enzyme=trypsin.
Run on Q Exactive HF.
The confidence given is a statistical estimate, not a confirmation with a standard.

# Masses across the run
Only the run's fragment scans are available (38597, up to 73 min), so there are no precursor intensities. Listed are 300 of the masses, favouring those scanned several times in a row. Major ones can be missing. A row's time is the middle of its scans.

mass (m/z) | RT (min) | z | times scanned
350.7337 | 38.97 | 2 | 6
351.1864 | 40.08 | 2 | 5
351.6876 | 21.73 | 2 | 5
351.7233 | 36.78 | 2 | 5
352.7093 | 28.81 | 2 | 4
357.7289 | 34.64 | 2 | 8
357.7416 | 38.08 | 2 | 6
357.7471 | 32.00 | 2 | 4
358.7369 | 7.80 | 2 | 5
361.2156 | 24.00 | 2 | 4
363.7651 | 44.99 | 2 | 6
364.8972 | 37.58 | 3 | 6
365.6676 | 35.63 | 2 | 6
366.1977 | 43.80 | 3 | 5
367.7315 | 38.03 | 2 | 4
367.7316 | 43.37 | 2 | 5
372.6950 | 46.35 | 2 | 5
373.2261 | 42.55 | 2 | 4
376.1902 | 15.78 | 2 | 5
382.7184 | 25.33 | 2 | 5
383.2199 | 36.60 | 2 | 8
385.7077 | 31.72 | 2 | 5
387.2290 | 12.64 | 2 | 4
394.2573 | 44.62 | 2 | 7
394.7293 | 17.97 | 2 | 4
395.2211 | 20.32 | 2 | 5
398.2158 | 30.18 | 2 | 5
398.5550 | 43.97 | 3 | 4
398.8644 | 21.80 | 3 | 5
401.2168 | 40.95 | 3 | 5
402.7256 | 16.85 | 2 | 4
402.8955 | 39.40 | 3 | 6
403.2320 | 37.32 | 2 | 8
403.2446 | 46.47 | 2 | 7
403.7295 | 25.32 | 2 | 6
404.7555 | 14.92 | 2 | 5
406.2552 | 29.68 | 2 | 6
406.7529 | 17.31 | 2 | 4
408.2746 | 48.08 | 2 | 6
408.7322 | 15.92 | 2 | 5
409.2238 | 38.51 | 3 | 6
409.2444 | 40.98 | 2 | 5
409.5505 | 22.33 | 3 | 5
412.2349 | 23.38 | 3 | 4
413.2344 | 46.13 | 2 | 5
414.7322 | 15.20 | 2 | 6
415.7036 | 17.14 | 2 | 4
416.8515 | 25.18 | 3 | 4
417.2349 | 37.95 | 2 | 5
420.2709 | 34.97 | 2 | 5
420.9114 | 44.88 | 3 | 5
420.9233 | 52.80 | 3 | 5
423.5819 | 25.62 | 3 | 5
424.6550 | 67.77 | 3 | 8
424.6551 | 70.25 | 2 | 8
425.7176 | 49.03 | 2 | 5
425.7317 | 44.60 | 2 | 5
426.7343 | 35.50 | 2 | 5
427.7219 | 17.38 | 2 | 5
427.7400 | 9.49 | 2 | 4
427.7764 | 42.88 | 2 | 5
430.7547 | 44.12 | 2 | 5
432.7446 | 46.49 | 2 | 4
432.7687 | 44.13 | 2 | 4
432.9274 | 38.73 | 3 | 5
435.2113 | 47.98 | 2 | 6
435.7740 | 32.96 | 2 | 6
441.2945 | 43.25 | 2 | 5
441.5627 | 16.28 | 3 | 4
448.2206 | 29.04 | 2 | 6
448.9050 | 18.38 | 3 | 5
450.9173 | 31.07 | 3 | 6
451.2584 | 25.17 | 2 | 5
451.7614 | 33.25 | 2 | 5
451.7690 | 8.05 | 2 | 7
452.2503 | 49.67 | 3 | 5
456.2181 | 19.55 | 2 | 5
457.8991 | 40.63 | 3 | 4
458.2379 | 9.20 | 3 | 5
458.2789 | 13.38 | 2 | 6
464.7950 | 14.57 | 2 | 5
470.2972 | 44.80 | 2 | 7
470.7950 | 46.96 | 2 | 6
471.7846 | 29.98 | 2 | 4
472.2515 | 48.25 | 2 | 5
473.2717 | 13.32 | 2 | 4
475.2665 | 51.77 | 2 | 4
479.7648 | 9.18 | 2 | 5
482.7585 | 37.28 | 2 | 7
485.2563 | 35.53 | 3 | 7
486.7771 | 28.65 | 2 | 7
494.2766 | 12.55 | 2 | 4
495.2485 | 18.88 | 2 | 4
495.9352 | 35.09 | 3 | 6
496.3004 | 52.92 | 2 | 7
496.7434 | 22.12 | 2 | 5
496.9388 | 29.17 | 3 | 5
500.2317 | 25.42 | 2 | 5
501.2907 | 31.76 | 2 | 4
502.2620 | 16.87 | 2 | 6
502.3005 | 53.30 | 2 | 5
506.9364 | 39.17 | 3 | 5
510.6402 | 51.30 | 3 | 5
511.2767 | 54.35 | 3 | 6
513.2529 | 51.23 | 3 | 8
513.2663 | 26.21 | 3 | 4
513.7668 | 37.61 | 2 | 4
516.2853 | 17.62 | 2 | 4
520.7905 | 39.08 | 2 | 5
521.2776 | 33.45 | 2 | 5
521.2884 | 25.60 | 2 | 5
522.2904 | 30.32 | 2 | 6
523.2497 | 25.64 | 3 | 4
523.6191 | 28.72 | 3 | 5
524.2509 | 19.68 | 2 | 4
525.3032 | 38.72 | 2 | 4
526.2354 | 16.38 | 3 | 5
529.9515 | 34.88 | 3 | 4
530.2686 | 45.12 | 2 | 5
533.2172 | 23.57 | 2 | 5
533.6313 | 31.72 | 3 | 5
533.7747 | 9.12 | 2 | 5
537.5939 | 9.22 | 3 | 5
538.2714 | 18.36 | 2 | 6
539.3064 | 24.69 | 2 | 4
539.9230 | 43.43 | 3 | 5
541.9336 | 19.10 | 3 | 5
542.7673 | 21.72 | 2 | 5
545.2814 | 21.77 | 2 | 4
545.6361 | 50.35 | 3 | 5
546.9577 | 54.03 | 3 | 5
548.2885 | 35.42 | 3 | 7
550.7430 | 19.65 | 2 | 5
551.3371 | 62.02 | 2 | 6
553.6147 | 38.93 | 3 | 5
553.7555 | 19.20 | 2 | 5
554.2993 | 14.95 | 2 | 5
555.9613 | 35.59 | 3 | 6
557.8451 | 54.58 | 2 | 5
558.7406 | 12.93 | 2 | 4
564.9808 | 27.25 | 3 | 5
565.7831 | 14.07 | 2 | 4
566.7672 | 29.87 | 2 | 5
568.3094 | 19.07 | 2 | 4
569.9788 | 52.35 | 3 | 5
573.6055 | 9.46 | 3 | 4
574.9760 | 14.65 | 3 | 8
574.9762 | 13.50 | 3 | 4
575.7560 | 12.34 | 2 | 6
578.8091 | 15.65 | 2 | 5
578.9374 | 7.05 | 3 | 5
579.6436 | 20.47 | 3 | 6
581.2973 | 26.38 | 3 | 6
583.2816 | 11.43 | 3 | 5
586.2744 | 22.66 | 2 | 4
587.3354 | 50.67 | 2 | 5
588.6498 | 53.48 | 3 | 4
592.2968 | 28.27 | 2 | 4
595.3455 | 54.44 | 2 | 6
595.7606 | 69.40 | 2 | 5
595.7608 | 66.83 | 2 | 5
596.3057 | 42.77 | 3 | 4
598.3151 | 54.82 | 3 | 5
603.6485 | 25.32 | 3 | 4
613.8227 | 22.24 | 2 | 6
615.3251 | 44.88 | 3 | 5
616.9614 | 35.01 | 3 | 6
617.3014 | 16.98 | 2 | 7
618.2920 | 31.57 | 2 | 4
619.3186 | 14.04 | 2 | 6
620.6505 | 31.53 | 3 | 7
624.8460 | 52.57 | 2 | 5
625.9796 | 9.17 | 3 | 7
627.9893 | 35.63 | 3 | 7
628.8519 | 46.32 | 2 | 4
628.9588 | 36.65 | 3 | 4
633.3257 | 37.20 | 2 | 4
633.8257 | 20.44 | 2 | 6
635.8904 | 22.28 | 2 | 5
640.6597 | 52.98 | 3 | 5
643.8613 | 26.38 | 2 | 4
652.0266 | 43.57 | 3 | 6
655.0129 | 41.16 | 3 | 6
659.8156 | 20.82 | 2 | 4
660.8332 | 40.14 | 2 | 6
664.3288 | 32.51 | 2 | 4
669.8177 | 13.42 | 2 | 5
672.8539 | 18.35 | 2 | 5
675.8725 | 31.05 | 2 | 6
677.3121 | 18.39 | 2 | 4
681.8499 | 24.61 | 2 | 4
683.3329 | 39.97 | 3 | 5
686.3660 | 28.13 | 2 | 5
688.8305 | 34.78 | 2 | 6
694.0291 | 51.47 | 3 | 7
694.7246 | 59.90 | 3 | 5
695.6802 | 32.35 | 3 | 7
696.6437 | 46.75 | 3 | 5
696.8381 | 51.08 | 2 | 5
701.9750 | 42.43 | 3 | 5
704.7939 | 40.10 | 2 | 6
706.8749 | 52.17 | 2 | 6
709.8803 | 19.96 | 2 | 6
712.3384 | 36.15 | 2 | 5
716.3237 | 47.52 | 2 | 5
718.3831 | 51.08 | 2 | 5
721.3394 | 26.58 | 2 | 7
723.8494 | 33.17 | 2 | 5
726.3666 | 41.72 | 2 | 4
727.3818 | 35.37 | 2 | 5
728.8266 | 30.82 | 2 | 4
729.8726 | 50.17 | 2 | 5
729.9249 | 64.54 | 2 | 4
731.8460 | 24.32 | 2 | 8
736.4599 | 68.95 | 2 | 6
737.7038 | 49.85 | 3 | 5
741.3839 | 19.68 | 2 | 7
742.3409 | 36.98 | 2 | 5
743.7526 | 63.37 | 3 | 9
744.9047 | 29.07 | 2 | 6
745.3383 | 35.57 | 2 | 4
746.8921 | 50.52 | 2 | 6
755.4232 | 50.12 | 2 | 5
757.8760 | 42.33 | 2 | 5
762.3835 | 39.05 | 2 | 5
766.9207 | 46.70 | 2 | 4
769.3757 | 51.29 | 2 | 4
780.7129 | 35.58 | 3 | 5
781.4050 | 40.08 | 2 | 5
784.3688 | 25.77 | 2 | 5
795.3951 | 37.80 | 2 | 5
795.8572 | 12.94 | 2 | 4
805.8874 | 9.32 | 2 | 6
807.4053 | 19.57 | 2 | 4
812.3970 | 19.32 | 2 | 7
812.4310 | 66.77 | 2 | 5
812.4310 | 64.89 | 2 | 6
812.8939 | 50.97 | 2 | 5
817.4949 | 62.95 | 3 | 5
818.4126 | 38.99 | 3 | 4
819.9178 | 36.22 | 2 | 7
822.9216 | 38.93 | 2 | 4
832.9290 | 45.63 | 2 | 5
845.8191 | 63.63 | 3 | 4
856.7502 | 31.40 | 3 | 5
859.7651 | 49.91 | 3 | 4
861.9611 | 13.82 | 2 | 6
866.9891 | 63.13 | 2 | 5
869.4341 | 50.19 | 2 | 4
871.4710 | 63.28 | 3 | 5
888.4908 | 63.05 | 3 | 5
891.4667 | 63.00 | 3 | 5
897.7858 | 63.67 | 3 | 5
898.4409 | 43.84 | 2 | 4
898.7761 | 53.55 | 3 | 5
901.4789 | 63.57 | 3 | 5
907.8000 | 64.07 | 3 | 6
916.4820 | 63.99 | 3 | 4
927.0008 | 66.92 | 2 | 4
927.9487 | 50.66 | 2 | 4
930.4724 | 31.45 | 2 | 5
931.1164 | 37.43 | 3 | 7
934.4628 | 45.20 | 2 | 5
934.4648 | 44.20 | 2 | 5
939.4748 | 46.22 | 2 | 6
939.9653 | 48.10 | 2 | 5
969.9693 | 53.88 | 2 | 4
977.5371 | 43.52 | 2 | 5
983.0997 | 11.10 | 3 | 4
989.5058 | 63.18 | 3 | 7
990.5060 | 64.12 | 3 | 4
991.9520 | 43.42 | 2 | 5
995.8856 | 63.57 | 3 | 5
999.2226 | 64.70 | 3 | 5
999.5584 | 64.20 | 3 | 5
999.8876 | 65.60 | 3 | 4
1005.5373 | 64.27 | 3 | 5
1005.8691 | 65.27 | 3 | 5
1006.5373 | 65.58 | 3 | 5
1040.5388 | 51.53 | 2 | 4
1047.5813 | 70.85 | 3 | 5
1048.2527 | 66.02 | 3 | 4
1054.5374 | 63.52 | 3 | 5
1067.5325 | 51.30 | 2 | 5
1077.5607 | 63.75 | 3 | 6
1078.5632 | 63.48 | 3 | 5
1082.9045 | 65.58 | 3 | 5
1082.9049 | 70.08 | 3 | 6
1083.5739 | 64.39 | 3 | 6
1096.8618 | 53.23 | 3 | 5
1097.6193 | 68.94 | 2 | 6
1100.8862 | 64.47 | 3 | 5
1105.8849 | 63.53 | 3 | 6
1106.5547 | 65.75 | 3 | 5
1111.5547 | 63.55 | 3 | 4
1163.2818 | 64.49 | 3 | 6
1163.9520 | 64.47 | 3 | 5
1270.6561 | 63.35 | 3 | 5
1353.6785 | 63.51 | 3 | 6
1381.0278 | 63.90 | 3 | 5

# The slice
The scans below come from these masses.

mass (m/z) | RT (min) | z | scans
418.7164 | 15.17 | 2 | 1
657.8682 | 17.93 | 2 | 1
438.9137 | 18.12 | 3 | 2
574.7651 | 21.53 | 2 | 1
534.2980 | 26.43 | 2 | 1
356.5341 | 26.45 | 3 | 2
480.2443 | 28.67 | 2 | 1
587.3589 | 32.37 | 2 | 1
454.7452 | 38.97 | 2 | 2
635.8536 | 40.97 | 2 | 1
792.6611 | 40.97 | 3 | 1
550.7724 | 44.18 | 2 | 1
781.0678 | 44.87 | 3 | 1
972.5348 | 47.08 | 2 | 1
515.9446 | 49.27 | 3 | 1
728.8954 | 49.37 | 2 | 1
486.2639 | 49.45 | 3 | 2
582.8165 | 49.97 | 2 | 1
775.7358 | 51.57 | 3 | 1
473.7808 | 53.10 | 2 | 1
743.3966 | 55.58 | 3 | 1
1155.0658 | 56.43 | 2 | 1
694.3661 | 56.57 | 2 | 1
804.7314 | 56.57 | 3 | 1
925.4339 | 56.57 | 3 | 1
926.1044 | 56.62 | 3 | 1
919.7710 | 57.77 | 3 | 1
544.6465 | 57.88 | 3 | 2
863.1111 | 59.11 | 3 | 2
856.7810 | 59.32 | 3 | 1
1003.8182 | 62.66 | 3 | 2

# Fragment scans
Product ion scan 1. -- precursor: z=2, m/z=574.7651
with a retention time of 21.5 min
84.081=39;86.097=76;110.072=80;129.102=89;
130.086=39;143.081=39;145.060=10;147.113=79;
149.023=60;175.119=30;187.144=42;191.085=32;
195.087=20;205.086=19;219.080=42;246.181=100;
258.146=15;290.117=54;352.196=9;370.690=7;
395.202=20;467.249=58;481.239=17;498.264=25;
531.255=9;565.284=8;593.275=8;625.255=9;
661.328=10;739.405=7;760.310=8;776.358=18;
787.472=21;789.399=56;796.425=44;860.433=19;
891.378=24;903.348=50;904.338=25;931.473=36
Ion assignments: 84.081 -> Imm-K-NH3; 86.097 -> Imm-L/I; 110.072 -> Imm-H; 129.102 -> y1-H2O; 130.086 -> y1-NH3; 145.060 -> b2; 147.113 -> y1; 246.181 -> y2; 258.146 -> b3; 531.255 -> y9 2+; 625.255 -> b6; 661.328 -> y5; 776.358 -> y6; 891.378 -> y7; 903.348 -> b8
Ranking:
* SGLDDHYDVK, very strong

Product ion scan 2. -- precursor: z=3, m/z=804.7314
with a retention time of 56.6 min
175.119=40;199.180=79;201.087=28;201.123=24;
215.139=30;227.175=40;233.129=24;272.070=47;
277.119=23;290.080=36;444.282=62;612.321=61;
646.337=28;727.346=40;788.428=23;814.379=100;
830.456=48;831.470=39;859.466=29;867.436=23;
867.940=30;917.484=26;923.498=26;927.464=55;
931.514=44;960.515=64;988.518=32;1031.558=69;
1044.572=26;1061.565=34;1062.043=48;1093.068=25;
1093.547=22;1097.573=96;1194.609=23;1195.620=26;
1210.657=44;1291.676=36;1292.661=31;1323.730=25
Ion assignments: 175.119 -> y1; 272.070 -> b2-H2O; 290.080 -> b2; 612.321 -> y6; 727.346 -> y7; 814.379 -> y8; 923.498 -> y18 2+; 927.464 -> y9; 1061.565 -> y20 2+; 1097.573 -> y11; 1210.657 -> y12; 1323.730 -> y13
Ranking:
* EC[Carbamidomethyl]FENGTLHLIGLLSDGGVHSR as its M+1 isotope, moderate
* EC[Carbamidomethyl]FEN[Deamidated]GTLHLIGLLSDGGVHSR, very weak
Either deamidation, or the instrument picked a heavier isotope.

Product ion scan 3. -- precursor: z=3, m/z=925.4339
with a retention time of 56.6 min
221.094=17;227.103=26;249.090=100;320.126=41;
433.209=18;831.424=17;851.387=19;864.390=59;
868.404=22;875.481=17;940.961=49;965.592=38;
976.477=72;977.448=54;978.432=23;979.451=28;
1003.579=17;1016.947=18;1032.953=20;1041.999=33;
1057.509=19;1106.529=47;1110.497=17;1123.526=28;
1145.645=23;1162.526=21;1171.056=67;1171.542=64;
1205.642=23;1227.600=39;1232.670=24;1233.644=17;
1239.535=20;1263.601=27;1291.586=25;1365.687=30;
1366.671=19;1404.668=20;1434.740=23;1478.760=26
Ion assignments: 221.094 -> a2; 249.090 -> b2; 320.126 -> b3; 433.209 -> b4; 875.481 -> y8; 940.961 -> y17 2+; 976.477 -> y18 2+; 1003.579 -> y9; 1041.999 -> y19 2+; 1106.529 -> y20 2+; 1162.526 -> y21-NH3 2+; 1171.056 -> y21 2+; 1205.642 -> y11; 1227.600 -> y22 2+; 1291.586 -> b24-NH3 2+; 1365.687 -> y12; 1478.760 -> y13
Ranking:
* M[Oxidation]TAIEEMAGMDVLC[Carbamidomethyl]SDKTGTLTLNR as its M+1 isotope, very strong

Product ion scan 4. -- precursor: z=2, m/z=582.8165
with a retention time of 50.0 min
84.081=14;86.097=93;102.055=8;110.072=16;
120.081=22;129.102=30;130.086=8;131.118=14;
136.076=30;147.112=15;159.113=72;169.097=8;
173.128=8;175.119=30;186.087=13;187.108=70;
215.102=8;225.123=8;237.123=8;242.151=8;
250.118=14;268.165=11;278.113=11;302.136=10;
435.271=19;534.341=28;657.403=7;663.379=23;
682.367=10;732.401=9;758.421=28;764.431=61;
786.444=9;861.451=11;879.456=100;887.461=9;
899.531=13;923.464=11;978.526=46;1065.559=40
Ion assignments: 86.097 -> Imm-L/I; 102.055 -> Imm-E; 120.081 -> Imm-F; 159.113 -> a2; 169.097 -> b2-H2O; 175.119 -> y1; 187.108 -> b2; 215.102 -> VD internal; 268.165 -> b3-H2O; 302.136 -> SVD internal; 435.271 -> y3; 534.341 -> y4; 663.379 -> y5; 764.431 -> y6; 861.451 -> y7-H2O; 879.456 -> y7; 978.526 -> y8; 1065.559 -> y9
Ranking:
* VSVDTEVFLR, very strong

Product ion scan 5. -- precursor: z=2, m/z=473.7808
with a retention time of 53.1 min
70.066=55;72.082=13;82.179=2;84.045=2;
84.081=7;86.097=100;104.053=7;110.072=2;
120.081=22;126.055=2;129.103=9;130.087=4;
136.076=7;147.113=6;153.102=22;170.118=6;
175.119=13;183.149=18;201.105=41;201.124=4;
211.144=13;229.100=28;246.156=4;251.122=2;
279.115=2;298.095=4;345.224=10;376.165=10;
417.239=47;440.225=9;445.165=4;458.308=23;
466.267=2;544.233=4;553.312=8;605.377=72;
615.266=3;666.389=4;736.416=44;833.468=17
Ion assignments: 70.066 -> Imm-P; 72.082 -> Imm-V; 86.097 -> Imm-L/I; 104.053 -> Imm-M; 120.081 -> Imm-F; 175.119 -> y1; 183.149 -> a2; 201.105 -> PM-CO internal; 211.144 -> b2; 229.100 -> PM internal; 246.156 -> y2; 251.122 -> MF-CO internal; 279.115 -> MF internal; 345.224 -> y3; 417.239 -> y7 2+; 458.308 -> y4; 605.377 -> y5; 736.416 -> y6; 833.468 -> y7
Ranking:
* IPMFIVAR, very strong

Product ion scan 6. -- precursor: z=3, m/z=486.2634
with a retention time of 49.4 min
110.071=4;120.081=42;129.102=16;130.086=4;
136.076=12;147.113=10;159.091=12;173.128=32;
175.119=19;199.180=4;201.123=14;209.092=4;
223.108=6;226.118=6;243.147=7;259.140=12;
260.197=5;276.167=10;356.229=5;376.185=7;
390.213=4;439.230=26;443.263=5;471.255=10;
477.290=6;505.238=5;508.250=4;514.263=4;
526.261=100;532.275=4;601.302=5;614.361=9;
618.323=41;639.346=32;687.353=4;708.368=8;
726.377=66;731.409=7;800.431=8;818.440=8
Ion assignments: 120.081 -> Imm-F; 136.076 -> Imm-Y; 173.128 -> IS-CO internal; 175.119 -> y1; 201.123 -> IS internal; 226.118 -> b2-NH3; 243.147 -> b2; 259.140 -> y2-NH3; 276.167 -> y2; 356.229 -> b3; 376.185 -> IDF internal; 439.230 -> y3; 443.263 -> a4; 471.255 -> b4; 508.250 -> y4-H2O; 526.261 -> y4; 601.302 -> b5-NH3; 618.323 -> b5; 639.346 -> y5; 708.368 -> y6-H2O; 726.377 -> y6; 731.409 -> b6; 800.431 -> b7-H2O; 818.440 -> b7
Ranking:
* NKIDFISLSYTR, weak
* NKIDFLSLSYTR, weak
The sequence fits with Ile and with Leu.

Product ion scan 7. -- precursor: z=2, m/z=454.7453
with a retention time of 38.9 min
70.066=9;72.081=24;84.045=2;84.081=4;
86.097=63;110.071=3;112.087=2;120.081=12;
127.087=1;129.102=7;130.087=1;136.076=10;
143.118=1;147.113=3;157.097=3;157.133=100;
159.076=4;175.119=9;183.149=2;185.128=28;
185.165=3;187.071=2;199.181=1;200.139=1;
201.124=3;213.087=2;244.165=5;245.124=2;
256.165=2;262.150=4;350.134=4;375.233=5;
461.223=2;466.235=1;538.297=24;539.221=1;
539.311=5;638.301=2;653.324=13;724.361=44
Ion assignments: 86.097 -> Imm-L/I; 112.087 -> Imm-R-NH3; 136.076 -> Imm-Y; 157.133 -> a2; 159.076 -> AD-CO internal; 175.119 -> y1; 185.128 -> b2; 187.071 -> AD internal; 201.124 -> LS internal; 245.124 -> y2-NH3; 256.165 -> b3; 262.150 -> y2; 350.134 -> ADY internal; 375.233 -> y3; 538.297 -> y4; 653.324 -> y5; 724.361 -> y6
Ranking:
* AIADYLSR, strong

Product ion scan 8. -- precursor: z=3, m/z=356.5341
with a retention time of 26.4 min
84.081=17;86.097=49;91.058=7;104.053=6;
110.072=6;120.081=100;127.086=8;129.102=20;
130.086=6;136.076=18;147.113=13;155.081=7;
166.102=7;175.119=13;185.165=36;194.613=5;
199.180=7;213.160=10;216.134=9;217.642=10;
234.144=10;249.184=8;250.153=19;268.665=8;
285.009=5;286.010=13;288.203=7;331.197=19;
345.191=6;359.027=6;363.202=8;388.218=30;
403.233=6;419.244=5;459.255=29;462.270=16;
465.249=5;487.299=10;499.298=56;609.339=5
Ion assignments: 84.081 -> Imm-K-NH3; 120.081 -> Imm-F; 127.086 -> GP-CO internal; 129.102 -> y1-H2O; 130.086 -> y1-NH3; 147.113 -> y1; 155.081 -> GP internal; 166.102 -> y3 2+; 194.613 -> y4 2+; 216.134 -> b2; 234.144 -> y2; 331.197 -> y3; 345.191 -> b3-H2O; 363.202 -> b3; 388.218 -> y4; 459.255 -> y5; 462.270 -> b4; 465.249 -> FVFA internal; 609.339 -> b5
Ranking:
* SKFVFAGPSK, very strong

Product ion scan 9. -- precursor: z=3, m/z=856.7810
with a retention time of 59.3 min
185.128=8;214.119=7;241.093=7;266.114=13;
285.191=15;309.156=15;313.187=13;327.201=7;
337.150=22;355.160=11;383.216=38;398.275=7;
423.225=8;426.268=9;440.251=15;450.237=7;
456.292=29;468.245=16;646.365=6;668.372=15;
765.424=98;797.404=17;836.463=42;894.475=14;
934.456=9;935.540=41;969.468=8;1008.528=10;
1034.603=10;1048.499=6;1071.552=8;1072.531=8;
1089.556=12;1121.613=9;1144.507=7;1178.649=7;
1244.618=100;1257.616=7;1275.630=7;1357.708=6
Ion assignments: 214.119 -> b3; 285.191 -> a4; 313.187 -> b4; 327.201 -> GGVI internal; 383.216 -> y7 2+; 398.275 -> a5; 426.268 -> b5; 456.292 -> y4; 646.365 -> b7; 668.372 -> y6; 765.424 -> y7; 836.463 -> y8; 935.540 -> y9; 1034.603 -> y10; 1072.531 -> b11-NH3; 1089.556 -> b11; 1121.613 -> y11; 1178.649 -> y12; 1257.616 -> b12-H2O; 1275.630 -> b12
Ranking:
* VGGVIGYDNTLWNGSVVAPPDAPLR as its M+1 isotope, moderate
* VGGVIGYDNTLWN[Deamidated]GSVVAPPDAPLR, very weak
Either deamidation, or the instrument picked a heavier isotope.

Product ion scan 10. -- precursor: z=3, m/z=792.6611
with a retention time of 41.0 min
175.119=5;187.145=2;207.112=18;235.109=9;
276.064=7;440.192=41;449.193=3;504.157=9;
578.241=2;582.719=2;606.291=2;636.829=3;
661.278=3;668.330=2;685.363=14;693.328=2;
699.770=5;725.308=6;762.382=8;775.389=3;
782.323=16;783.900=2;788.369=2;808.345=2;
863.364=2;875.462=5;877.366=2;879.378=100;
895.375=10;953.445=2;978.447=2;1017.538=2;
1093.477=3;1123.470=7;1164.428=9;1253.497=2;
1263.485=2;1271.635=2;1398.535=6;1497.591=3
Ion assignments: 175.119 -> y1; 207.112 -> a2; 235.109 -> b2; 276.064 -> C[Carbamidomethyl]D internal; 440.192 -> y7 2+; 449.193 -> y3; 504.157 -> PMC[Carbamidomethyl]D internal; 578.241 -> y4; 693.328 -> b7; 699.770 -> b13 2+; 725.308 -> y5; 782.323 -> y6; 808.345 -> b8; 877.366 -> b9-H2O; 879.378 -> y7; 895.375 -> b9; 978.447 -> y8; 1093.477 -> y9; 1123.470 -> b11; 1253.497 -> y10; 1398.535 -> b13; 1497.591 -> b14
Ranking:
* AYGSGKEDSPMC[Carbamidomethyl]DVPGFENC[Carbamidomethyl]R, very strong

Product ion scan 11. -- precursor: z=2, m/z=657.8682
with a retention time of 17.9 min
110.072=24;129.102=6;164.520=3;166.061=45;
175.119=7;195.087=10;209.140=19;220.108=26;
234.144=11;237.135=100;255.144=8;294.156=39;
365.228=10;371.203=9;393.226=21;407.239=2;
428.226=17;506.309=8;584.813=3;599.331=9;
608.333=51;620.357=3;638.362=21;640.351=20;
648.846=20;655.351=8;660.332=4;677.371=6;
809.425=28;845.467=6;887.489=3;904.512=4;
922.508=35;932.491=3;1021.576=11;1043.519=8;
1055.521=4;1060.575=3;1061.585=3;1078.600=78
Ion assignments: 110.072 -> Imm-H; 129.102 -> y1-H2O; 195.087 -> HG internal; 209.140 -> a2; 234.144 -> y2; 237.135 -> b2; 294.156 -> b3; 365.228 -> a4; 371.203 -> y3; 393.226 -> b4; 407.239 -> HGVI internal; 428.226 -> y4; 506.309 -> b5; 584.813 -> b12 2+; 599.331 -> y12-H2O 2+; 608.333 -> y12 2+; 620.357 -> y6-H2O; 638.362 -> y6; 677.371 -> b7; 809.425 -> y8; 922.508 -> y9; 1021.576 -> y10; 1078.600 -> y11
Ranking:
* VHGVIGNPIGHSK, very strong

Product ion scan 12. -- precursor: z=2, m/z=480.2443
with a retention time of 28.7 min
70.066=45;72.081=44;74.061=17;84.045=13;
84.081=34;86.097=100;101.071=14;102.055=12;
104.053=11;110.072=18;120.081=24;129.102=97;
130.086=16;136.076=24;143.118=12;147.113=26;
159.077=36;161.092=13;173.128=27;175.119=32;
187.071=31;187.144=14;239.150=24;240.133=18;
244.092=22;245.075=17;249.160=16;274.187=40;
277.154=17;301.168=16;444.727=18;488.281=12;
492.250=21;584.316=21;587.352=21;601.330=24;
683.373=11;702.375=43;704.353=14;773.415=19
Ion assignments: 72.081 -> Imm-V; 84.045 -> Imm-E-H2O; 102.055 -> Imm-E; 159.077 -> a2; 175.119 -> y1; 187.071 -> b2; 244.092 -> b3; 274.187 -> y2; 488.281 -> y4; 587.352 -> y5; 773.415 -> y7
Ranking:
* DAGEVVDVR, very strong

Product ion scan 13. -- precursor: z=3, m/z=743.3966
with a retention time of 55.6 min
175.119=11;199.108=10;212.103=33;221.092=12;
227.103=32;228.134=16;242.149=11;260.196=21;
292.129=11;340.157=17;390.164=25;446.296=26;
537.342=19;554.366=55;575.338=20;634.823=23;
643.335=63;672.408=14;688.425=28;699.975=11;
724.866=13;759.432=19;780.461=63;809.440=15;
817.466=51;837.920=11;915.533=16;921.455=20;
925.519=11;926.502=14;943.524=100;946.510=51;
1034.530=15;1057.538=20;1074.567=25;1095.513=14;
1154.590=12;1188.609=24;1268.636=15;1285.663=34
Ion assignments: 199.108 -> PE-CO internal; 212.103 -> PN internal; 227.103 -> PE internal; 242.149 -> LQ internal; 260.196 -> y2; 390.164 -> PEY internal; 446.296 -> y4; 537.342 -> b5-NH3; 554.366 -> b5; 575.338 -> y5; 634.823 -> y11-NH3 2+; 643.335 -> y11 2+; 688.425 -> y6; 724.866 -> y12 2+; 780.461 -> b7; 817.466 -> y7; 837.920 -> y14 2+; 915.533 -> a8; 925.519 -> b8-H2O; 926.502 -> b8-NH3; 943.524 -> b8; 946.510 -> y8; 1057.538 -> y9-NH3; 1074.567 -> y9; 1188.609 -> y10; 1268.636 -> y11-NH3; 1285.663 -> y11
Ranking:
* KALQLPEYPNQEELQ[Deamidated]SVLK, very strong

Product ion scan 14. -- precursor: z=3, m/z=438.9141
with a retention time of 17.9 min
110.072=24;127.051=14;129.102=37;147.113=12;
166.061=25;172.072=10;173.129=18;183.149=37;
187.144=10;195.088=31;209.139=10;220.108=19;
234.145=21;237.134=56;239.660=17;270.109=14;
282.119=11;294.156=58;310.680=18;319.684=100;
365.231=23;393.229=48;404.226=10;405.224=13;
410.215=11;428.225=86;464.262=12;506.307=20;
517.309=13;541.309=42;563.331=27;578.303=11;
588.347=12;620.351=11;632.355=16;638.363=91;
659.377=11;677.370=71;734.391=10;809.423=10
Same neutral mass as scan 11, in a different charge state and at about the same time. The peaks in common include that scan's b3, b4, b5, b7, y2, y4, y6 and y8.
Ion assignments: 110.072 -> Imm-H; 129.102 -> y1-H2O; 147.113 -> y1; 172.072 -> GN internal; 195.088 -> HG internal; 209.139 -> a2; 234.145 -> y2; 237.134 -> b2; 282.119 -> GHS internal; 294.156 -> b3; 310.680 -> y6-H2O 2+; 319.684 -> y6 2+; 365.231 -> a4; 393.229 -> b4; 405.224 -> PIGH internal; 410.215 -> y4-H2O; 428.225 -> y4; 506.307 -> b5; 541.309 -> y5; 563.331 -> b6; 620.351 -> y6-H2O; 638.363 -> y6; 677.370 -> b7; 734.391 -> y7-H2O; 809.423 -> y8
Ranking:
* VHGVIGNPIGHSK, very strong

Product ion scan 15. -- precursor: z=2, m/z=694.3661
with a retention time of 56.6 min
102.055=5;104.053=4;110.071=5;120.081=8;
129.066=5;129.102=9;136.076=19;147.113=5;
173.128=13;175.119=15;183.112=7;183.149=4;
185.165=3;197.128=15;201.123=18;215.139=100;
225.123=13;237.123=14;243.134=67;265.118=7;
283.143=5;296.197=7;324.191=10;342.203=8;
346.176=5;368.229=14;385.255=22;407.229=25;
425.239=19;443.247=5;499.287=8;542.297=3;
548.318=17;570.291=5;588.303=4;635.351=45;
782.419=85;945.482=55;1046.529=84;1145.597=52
Ion assignments: 102.055 -> a1; 120.081 -> Imm-F; 136.076 -> Imm-Y; 173.128 -> VT-CO internal; 175.119 -> y1; 183.112 -> VT-H2O internal; 201.123 -> VT internal; 215.139 -> a2; 225.123 -> b2-H2O; 237.123 -> TY-CO internal; 243.134 -> b2; 265.118 -> TY internal; 324.191 -> b3-H2O; 342.203 -> b3; 368.229 -> y3-NH3; 385.255 -> y3; 425.239 -> b4-H2O; 443.247 -> b4; 548.318 -> y4; 588.303 -> b5-H2O; 635.351 -> y5; 782.419 -> y6; 945.482 -> y7; 1046.529 -> y8; 1145.597 -> y9
Ranking:
* EIVTYFSYPIR, very strong

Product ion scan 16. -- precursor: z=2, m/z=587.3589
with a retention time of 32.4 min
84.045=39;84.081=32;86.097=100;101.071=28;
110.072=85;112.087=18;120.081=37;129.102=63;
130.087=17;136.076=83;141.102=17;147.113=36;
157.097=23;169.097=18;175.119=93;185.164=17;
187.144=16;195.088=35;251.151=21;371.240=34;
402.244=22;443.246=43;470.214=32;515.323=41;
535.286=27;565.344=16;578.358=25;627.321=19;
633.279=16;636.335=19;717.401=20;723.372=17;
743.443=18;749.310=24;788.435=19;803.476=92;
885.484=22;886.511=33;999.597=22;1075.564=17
Ion assignments: 86.097 -> Imm-L/I; 112.087 -> Imm-R-NH3; 136.076 -> Imm-Y; 175.119 -> y1; 187.144 -> a2; 371.240 -> b3; 402.244 -> y7 2+; 578.358 -> precursor-H2O 2+; 803.476 -> y7; 886.511 -> b8; 999.597 -> b9
Ranking:
* LTRPAYIALR, strong

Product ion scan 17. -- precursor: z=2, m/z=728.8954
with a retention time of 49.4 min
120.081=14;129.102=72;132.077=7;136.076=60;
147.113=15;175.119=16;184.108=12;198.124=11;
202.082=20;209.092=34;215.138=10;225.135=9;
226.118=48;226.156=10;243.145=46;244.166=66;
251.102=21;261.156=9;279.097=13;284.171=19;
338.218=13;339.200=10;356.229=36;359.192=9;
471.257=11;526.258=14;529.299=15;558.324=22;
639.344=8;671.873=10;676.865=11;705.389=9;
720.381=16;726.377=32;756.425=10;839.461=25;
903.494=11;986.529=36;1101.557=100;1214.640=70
Ion assignments: 120.081 -> Imm-F; 136.076 -> Imm-Y; 175.119 -> y1; 225.135 -> b2-H2O; 226.118 -> b2-NH3; 243.145 -> b2; 251.102 -> SY internal; 338.218 -> b3-H2O; 339.200 -> b3-NH3; 356.229 -> b3; 471.257 -> b4; 526.258 -> y4; 639.344 -> y5; 671.873 -> y11 2+; 720.381 -> precursor-NH3 2+; 726.377 -> y6; 839.461 -> y7; 986.529 -> y8; 1101.557 -> y9; 1214.640 -> y10
Ranking:
* NKIDFISLSYTR, weak
* NKIDFLSLSYTR, weak
The sequence fits with Ile and with Leu.

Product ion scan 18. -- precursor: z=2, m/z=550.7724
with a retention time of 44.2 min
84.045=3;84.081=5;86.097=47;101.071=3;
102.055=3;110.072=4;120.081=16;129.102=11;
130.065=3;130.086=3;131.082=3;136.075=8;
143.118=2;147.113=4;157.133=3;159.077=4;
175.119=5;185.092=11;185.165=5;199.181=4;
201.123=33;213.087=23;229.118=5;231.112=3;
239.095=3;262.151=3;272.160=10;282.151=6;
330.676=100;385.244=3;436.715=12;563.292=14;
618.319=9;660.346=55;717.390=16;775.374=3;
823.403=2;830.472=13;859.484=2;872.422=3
Ion assignments: 86.097 -> Imm-L/I; 120.081 -> Imm-F; 175.119 -> y1; 185.092 -> PD-CO internal; 201.123 -> a2; 213.087 -> PD internal; 229.118 -> b2; 262.151 -> y2; 282.151 -> y5 2+; 330.676 -> y6 2+; 436.715 -> y8 2+; 563.292 -> y5; 660.346 -> y6; 775.374 -> y7; 872.422 -> y8
Ranking:
* DIPDPPGFSR, very strong

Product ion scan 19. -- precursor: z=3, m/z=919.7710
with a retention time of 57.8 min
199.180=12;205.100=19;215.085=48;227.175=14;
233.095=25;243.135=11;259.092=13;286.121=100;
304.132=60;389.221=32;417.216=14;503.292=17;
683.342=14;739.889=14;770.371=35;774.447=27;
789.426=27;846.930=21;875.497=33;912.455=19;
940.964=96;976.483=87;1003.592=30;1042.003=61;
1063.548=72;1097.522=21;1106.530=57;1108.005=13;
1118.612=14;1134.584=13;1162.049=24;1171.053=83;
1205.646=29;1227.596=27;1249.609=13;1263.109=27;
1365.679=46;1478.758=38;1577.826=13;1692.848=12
Ion assignments: 205.100 -> a2; 215.085 -> b2-H2O; 233.095 -> b2; 243.135 -> IE internal; 259.092 -> EE internal; 286.121 -> b3-H2O; 304.132 -> b3; 389.221 -> a4; 417.216 -> b4; 503.292 -> y4; 683.342 -> y12 2+; 739.889 -> y13 2+; 774.447 -> y7; 789.426 -> y14 2+; 846.930 -> y15 2+; 875.497 -> y8; 912.455 -> y16 2+; 940.964 -> y17 2+; 976.483 -> y18 2+; 1003.592 -> y9; 1042.003 -> y19 2+; 1097.522 -> y20-H2O 2+; 1106.530 -> y20 2+; 1118.612 -> y10; 1162.049 -> y21-H2O 2+; 1171.053 -> y21 2+; 1205.646 -> y11; 1227.596 -> y22 2+; 1263.109 -> y23 2+; 1365.679 -> y12; 1478.758 -> y13; 1577.826 -> y14; 1692.848 -> y15
Ranking:
* MTAIEEMAGMDVLC[Carbamidomethyl]SDKTGTLTLNR, very strong

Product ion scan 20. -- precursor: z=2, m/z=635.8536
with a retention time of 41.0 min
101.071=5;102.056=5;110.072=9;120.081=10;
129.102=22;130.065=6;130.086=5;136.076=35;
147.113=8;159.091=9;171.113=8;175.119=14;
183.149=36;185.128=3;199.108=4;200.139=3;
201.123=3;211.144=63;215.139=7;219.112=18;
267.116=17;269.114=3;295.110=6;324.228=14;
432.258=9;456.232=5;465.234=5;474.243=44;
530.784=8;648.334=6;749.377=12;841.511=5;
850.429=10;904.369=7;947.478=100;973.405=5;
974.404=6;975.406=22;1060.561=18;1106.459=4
Ion assignments: 171.113 -> VA internal; 175.119 -> y1; 183.149 -> a2; 199.108 -> PT internal; 211.144 -> b2; 324.228 -> b3; 432.258 -> y4; 465.234 -> y9-H2O 2+; 474.243 -> y9 2+; 530.784 -> y10 2+; 648.334 -> y6; 749.377 -> y7; 850.429 -> y8; 947.478 -> y9; 1060.561 -> y10
Ranking:
* LPLPTTTDVASR, very strong

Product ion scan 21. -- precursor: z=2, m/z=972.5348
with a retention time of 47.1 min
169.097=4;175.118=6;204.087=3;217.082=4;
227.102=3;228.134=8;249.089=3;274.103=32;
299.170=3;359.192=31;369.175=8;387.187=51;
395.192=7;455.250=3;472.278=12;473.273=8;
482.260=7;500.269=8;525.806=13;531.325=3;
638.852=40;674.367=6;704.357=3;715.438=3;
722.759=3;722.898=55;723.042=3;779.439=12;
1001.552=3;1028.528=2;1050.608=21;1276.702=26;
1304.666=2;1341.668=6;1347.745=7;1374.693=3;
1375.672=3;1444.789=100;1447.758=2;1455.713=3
Ion assignments: 169.097 -> PA internal; 175.118 -> y1; 217.082 -> b2; 227.102 -> PE internal; 274.103 -> b3; 359.192 -> a4; 369.175 -> b4-H2O; 387.187 -> b4; 395.192 -> PAPE internal; 472.278 -> a5; 482.260 -> b5-H2O; 500.269 -> b5; 525.806 -> y10 2+; 531.325 -> y5; 638.852 -> y12 2+; 674.367 -> y13 2+; 715.438 -> y7; 722.898 -> y14 2+; 779.439 -> y15 2+; 1050.608 -> y10; 1276.702 -> y12; 1347.745 -> y13; 1444.789 -> y14
Ranking:
* SEGLIPAPEPTHAIAATIR, very strong
Likely co-fragmented peptide: VQASIAANTWVVSGSPQTK [z=2] - 228.134 -> b2; 299.170 -> b3; 473.273 -> y4; 704.357 -> y7; 1374.693 -> y13

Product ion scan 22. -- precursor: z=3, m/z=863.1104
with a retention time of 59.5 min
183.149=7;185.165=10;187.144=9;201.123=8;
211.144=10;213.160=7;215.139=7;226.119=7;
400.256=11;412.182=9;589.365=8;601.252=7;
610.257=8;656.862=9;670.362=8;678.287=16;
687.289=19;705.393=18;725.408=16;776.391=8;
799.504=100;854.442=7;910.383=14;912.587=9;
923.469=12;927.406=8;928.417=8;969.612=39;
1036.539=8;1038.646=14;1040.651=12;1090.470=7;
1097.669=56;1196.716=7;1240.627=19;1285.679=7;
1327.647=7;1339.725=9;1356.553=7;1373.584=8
Ion assignments: 183.149 -> LP-CO internal; 187.144 -> TL-CO internal; 201.123 -> TV internal; 211.144 -> LP internal; 215.139 -> TL internal; 400.256 -> y7 2+; 589.365 -> y5; 601.252 -> b9-H2O 2+; 610.257 -> b9 2+; 687.289 -> b11-H2O 2+; 799.504 -> y7; 910.383 -> b7-NH3; 912.587 -> y8; 927.406 -> b7; 928.417 -> b7 isotope; 969.612 -> y9; 1040.651 -> y10; 1090.470 -> b8; 1097.669 -> y11; 1373.584 -> b11-H2O
Ranking:
* QSYTHYFYEATVGAGLPIISTLR, strong

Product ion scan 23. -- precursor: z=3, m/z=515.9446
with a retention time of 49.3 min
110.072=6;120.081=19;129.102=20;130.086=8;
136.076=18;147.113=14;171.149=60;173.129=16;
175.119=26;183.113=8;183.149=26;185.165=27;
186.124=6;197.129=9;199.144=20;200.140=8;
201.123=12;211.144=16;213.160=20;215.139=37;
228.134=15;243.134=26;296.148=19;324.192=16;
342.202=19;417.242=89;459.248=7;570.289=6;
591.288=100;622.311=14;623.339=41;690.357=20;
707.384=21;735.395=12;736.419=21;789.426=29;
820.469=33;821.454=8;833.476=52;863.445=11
Ion assignments: 110.072 -> Imm-H; 120.081 -> Imm-F; 136.076 -> Imm-Y; 175.119 -> y1; 200.140 -> a2; 228.134 -> b2; 459.248 -> y3; 570.289 -> b5; 622.311 -> y4; 735.395 -> y5; 863.445 -> y6
Ranking:
* LNVENIQIYHFR, strong

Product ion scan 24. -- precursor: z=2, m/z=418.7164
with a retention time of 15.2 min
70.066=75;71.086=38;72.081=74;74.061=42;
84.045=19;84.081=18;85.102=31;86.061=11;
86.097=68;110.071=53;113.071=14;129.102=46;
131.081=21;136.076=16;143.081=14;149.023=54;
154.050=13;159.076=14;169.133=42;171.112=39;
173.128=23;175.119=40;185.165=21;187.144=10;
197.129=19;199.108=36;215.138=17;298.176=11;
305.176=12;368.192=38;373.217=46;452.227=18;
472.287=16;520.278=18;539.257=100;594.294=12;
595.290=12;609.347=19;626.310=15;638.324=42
Ion assignments: 70.066 -> Imm-P; 72.081 -> Imm-V; 74.061 -> a1; 136.076 -> Imm-Y; 169.133 -> PV-CO internal; 171.112 -> a2; 175.119 -> y1; 197.129 -> PV internal; 199.108 -> b2; 298.176 -> b3; 368.192 -> y7 2+; 452.227 -> y4; 539.257 -> y5; 638.324 -> y6
Ranking:
* TPVSYGGR, very strong

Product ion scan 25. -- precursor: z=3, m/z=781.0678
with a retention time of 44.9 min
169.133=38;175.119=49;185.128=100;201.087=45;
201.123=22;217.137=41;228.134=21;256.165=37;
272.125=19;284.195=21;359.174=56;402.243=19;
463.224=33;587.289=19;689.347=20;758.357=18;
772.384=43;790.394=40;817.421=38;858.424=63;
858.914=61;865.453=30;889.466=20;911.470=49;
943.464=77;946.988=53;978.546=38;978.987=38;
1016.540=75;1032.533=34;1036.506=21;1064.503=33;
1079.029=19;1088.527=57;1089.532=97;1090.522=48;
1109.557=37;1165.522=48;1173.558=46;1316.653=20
Ion assignments: 175.119 -> y1; 185.128 -> b2; 256.165 -> b3; 272.125 -> AEA internal; 463.224 -> y5; 587.289 -> y11 2+; 758.357 -> y14 2+; 772.384 -> y8-H2O; 790.394 -> y8; 858.424 -> y16 2+; 889.466 -> y9; 911.470 -> y18-CH4SO 2+; 943.464 -> y18 2+; 946.988 -> y19-CH4SO 2+; 978.987 -> y19 2+; 1036.506 -> y10; 1079.029 -> y21 2+; 1173.558 -> y11
Ranking:
* ALAEAGLTVENVHM[Oxidation]VEVVGSGSR, very strong

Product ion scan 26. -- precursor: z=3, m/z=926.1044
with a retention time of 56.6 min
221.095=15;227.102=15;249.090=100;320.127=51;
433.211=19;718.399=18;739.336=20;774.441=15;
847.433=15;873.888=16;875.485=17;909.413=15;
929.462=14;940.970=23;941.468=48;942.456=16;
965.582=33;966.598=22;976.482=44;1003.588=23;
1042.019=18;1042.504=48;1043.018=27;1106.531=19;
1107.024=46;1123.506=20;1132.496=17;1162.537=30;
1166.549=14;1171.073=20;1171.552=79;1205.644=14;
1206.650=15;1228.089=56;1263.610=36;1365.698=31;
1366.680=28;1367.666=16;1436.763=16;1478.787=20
Ion assignments: 221.095 -> a2; 249.090 -> b2; 320.127 -> b3; 433.211 -> b4; 774.441 -> y7; 875.485 -> y8; 940.970 -> y17 2+; 941.468 -> y17 2+ isotope; 976.482 -> y18 2+; 1003.588 -> y9; 1042.019 -> y19 2+; 1106.531 -> y20 2+; 1107.024 -> y20 2+ isotope; 1162.537 -> y21-NH3 2+; 1205.644 -> y11; 1206.650 -> y11 isotope; 1365.698 -> y12; 1478.787 -> y13
Ranking:
* M[Oxidation]TAIEEMAGMDVLC[Carbamidomethyl]SDKTGTLTLNR as its M+3 isotope, very strong

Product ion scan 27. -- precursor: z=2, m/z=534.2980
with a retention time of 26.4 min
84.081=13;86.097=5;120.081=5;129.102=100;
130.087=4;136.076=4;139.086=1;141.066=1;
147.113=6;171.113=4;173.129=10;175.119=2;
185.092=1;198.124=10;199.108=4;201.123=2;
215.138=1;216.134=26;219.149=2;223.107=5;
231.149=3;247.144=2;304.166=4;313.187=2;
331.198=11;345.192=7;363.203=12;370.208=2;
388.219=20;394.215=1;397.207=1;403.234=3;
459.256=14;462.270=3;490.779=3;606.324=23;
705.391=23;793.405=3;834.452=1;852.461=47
Same neutral mass as scan 8, in a different charge state and at about the same time. The peaks in common include that scan's b2, b3, b4, y1, y3, y4 and y5.
Ion assignments: 84.081 -> Imm-K-NH3; 120.081 -> Imm-F; 129.102 -> y1-H2O; 130.087 -> y1-NH3; 147.113 -> y1; 185.092 -> PS internal; 198.124 -> b2-H2O; 199.108 -> b2-NH3; 216.134 -> b2; 219.149 -> FV-CO internal; 247.144 -> FV internal; 313.187 -> y3-H2O; 331.198 -> y3; 345.192 -> b3-H2O; 363.203 -> b3; 370.208 -> y4-H2O; 388.219 -> y4; 394.215 -> FVF internal; 459.256 -> y5; 462.270 -> b4; 490.779 -> y9 2+; 606.324 -> y6; 705.391 -> y7; 834.452 -> b8; 852.461 -> y8
Ranking:
* SKFVFAGPSK, very strong

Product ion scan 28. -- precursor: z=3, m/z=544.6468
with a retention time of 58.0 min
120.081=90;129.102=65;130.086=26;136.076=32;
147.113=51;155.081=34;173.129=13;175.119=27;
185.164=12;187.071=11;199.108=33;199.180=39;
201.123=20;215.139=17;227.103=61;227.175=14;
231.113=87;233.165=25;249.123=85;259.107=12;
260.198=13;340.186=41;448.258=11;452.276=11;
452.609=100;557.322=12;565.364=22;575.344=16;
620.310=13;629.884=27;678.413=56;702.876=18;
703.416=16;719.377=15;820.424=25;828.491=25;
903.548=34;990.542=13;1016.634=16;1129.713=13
Ion assignments: 120.081 -> Imm-F; 129.102 -> y1-H2O; 130.086 -> y1-NH3; 147.113 -> y1; 249.123 -> a2; 259.107 -> b2-H2O; 260.198 -> y2; 340.186 -> PEL internal; 452.276 -> y8 2+; 452.609 -> y12 3+; 557.322 -> y5-H2O; 565.364 -> y10 2+; 575.344 -> y5; 629.884 -> y11 2+; 678.413 -> y12 2+; 903.548 -> y8; 1016.634 -> y9; 1129.713 -> y10
Ranking:
* EFPELLSIKDSLIK, weak
* EFPELLSIKDSIIK, weak
The sequence fits with Ile and with Leu.

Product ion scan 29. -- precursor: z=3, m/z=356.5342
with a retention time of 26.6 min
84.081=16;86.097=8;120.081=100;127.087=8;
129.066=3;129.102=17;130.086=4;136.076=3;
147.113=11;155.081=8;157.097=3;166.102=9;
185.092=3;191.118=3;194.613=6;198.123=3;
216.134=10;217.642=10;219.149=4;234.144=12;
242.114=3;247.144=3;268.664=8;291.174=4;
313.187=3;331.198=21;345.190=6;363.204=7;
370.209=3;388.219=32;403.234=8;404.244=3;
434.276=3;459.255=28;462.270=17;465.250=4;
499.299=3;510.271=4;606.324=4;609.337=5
Same precursor as scan 8 and at about the same time. Shared peaks include that scan's b5, y1, y2, y3, y3 2+, y4, y4 2+ and y5.
Ion assignments: 84.081 -> Imm-K-NH3; 120.081 -> Imm-F; 127.087 -> GP-CO internal; 129.066 -> AG internal; 129.102 -> y1-H2O; 130.086 -> y1-NH3; 147.113 -> y1; 155.081 -> GP internal; 157.097 -> y3-H2O 2+; 166.102 -> y3 2+; 185.092 -> PS internal; 194.613 -> y4 2+; 198.123 -> b2-H2O; 216.134 -> b2; 219.149 -> FV-CO internal; 234.144 -> y2; 242.114 -> GPS internal; 247.144 -> FV internal; 313.187 -> y3-H2O; 331.198 -> y3; 345.190 -> b3-H2O; 363.204 -> b3; 370.209 -> y4-H2O; 388.219 -> y4; 434.276 -> a4; 459.255 -> y5; 462.270 -> b4; 465.250 -> FVFA internal; 606.324 -> y6; 609.337 -> b5
Ranking:
* SKFVFAGPSK, very strong

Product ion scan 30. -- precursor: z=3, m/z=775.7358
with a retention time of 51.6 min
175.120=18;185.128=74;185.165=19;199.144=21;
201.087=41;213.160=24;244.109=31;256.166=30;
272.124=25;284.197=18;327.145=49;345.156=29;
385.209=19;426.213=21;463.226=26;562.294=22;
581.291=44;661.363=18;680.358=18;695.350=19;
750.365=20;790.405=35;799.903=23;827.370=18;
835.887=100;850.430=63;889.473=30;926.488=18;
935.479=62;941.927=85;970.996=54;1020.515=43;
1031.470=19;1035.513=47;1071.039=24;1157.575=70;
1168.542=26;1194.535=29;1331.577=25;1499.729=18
Compared with scan 25, the neutral mass is about 16.00 Da lighter. Recurring here: scan 25's b2, b3, y1, y5, y8 and y9. Shifted by that mass, divided by the ion's charge: that scan's y10 to 1020.515, y11 to 1157.575, y14 2+ to 750.365, y16 2+ to 850.430, y18 2+ to 935.479.
Ion assignments: 175.120 -> y1; 185.128 -> b2; 199.144 -> VV internal; 201.087 -> AE internal; 256.166 -> b3; 272.124 -> AEA internal; 385.209 -> b4; 463.226 -> y5; 562.294 -> y6; 661.363 -> y7; 750.365 -> y14 2+; 790.405 -> y8; 799.903 -> y15 2+; 850.430 -> y16 2+; 889.473 -> y9; 935.479 -> y18 2+; 970.996 -> y19 2+; 1020.515 -> y10; 1035.513 -> y20 2+; 1071.039 -> y21 2+; 1157.575 -> y11; 1499.729 -> y14
Ranking:
* ALAEAGLTVENVHMVEVVGSGSR, very strong

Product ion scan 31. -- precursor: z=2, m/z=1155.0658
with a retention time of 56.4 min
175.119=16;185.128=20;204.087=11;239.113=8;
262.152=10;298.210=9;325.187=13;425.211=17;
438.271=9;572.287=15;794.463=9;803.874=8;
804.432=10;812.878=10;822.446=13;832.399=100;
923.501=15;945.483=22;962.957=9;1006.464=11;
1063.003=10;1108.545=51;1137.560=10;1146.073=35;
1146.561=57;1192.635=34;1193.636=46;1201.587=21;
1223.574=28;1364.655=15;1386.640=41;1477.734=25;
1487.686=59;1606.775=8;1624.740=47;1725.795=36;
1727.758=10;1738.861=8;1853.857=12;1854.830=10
Ion assignments: 175.119 -> y1; 185.128 -> b2; 239.113 -> TH internal; 262.152 -> y2; 298.210 -> b3; 425.211 -> y3; 438.271 -> b5-H2O; 572.287 -> y4; 803.874 -> y12-H2O 2+; 804.432 -> b8-H2O; 812.878 -> y12 2+; 822.446 -> b8; 832.399 -> y6; 923.501 -> b9; 945.483 -> y7; 962.957 -> y15 2+; 1006.464 -> y16 2+; 1063.003 -> y17 2+; 1108.545 -> y8; 1146.073 -> precursor-H2O 2+; 1146.561 -> precursor-NH3 2+; 1201.587 -> b11; 1223.574 -> y9; 1364.655 -> b12; 1386.640 -> y10; 1477.734 -> b13; 1487.686 -> y11; 1624.740 -> y12; 1725.795 -> y13; 1853.857 -> y14
Ranking:
* ALLSAQTHTYDYLPYFYSR, very strong

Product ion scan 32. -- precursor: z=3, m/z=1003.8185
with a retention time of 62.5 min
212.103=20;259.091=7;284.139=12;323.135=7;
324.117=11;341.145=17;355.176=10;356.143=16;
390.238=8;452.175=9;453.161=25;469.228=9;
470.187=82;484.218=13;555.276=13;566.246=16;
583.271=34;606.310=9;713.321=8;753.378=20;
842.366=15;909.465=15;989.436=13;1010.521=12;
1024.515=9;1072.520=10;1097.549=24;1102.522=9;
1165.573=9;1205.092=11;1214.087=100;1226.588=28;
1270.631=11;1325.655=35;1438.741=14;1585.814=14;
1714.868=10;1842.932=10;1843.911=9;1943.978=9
Ion assignments: 212.103 -> b2; 259.091 -> EE internal; 284.139 -> PW internal; 323.135 -> b3-H2O; 324.117 -> b3-NH3; 341.145 -> b3; 355.176 -> PWA internal; 356.143 -> PEE internal; 390.238 -> y3; 452.175 -> b4-H2O; 453.161 -> b4-NH3; 469.228 -> PEEI internal; 470.187 -> b4; 484.218 -> PWAE internal; 555.276 -> a5; 566.246 -> b5-NH3; 583.271 -> b5; 606.310 -> y5; 753.378 -> y6; 909.465 -> y8; 1010.521 -> y9; 1072.520 -> y20 2+; 1097.549 -> y10; 1165.573 -> y21 2+; 1205.092 -> y22-H2O 2+; 1214.087 -> y22 2+; 1226.588 -> y11; 1270.631 -> y23 2+; 1325.655 -> y12; 1438.741 -> y13
Ranking:
* NPEEIPWAEAGAE[Methyl]YIVESTGVFTDKDK, weak
* NPEEIPWAE[Methyl]AGAEYIVESTGVFTDKDK, very weak
Too few site-determining ions to place the modification firmly.

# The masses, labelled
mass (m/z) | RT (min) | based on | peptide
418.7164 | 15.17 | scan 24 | TPVSYGGR
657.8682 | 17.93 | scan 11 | VHGVIGNPIGHSK
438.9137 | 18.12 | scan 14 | VHGVIGNPIGHSK
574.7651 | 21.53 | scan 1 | SGLDDHYDVK
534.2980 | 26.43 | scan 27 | SKFVFAGPSK
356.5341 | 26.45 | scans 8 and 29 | SKFVFAGPSK
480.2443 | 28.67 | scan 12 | DAGEVVDVR
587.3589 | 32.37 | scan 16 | LTRPAYIALR
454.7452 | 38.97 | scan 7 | AIADYLSR
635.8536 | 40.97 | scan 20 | LPLPTTTDVASR
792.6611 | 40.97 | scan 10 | AYGSGKEDSPMC[Carbamidomethyl]DVPGFENC[Carbamidomethyl]R
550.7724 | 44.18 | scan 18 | DIPDPPGFSR
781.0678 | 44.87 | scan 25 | ALAEAGLTVENVHM[Oxidation]VEVVGSGSR
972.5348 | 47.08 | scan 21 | SEGLIPAPEPTHAIAATIR
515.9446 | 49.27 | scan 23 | LNVENIQIYHFR
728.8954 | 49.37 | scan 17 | NKIDFISLSYTR (I or L uncertain)
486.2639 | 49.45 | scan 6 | NKIDFISLSYTR (I or L uncertain)
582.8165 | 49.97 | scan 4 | VSVDTEVFLR
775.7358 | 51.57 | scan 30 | ALAEAGLTVENVHMVEVVGSGSR
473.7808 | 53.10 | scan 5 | IPMFIVAR
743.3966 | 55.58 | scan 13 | KALQLPEYPNQEELQ[Deamidated]SVLK
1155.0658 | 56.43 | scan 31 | ALLSAQTHTYDYLPYFYSR
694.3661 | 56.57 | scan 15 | EIVTYFSYPIR
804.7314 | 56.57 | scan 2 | EC[Carbamidomethyl]FENGTLHLIGLLSDGGVHSR as its M+1 isotope (uncertain)
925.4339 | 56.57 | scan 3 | M[Oxidation]TAIEEMAGMDVLC[Carbamidomethyl]SDKTGTLTLNR as its M+1 isotope
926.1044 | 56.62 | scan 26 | M[Oxidation]TAIEEMAGMDVLC[Carbamidomethyl]SDKTGTLTLNR as its M+3 isotope
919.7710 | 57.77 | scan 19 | MTAIEEMAGMDVLC[Carbamidomethyl]SDKTGTLTLNR
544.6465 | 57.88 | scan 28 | EFPELLSIKDSLIK (I or L uncertain)
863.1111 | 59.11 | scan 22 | QSYTHYFYEATVGAGLPIISTLR
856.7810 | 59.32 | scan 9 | VGGVIGYDNTLWNGSVVAPPDAPLR as its M+1 isotope (uncertain)
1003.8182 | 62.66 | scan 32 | NPEEIPWAEAGAE[Methyl]YIVESTGVFTDKDK (site uncertain)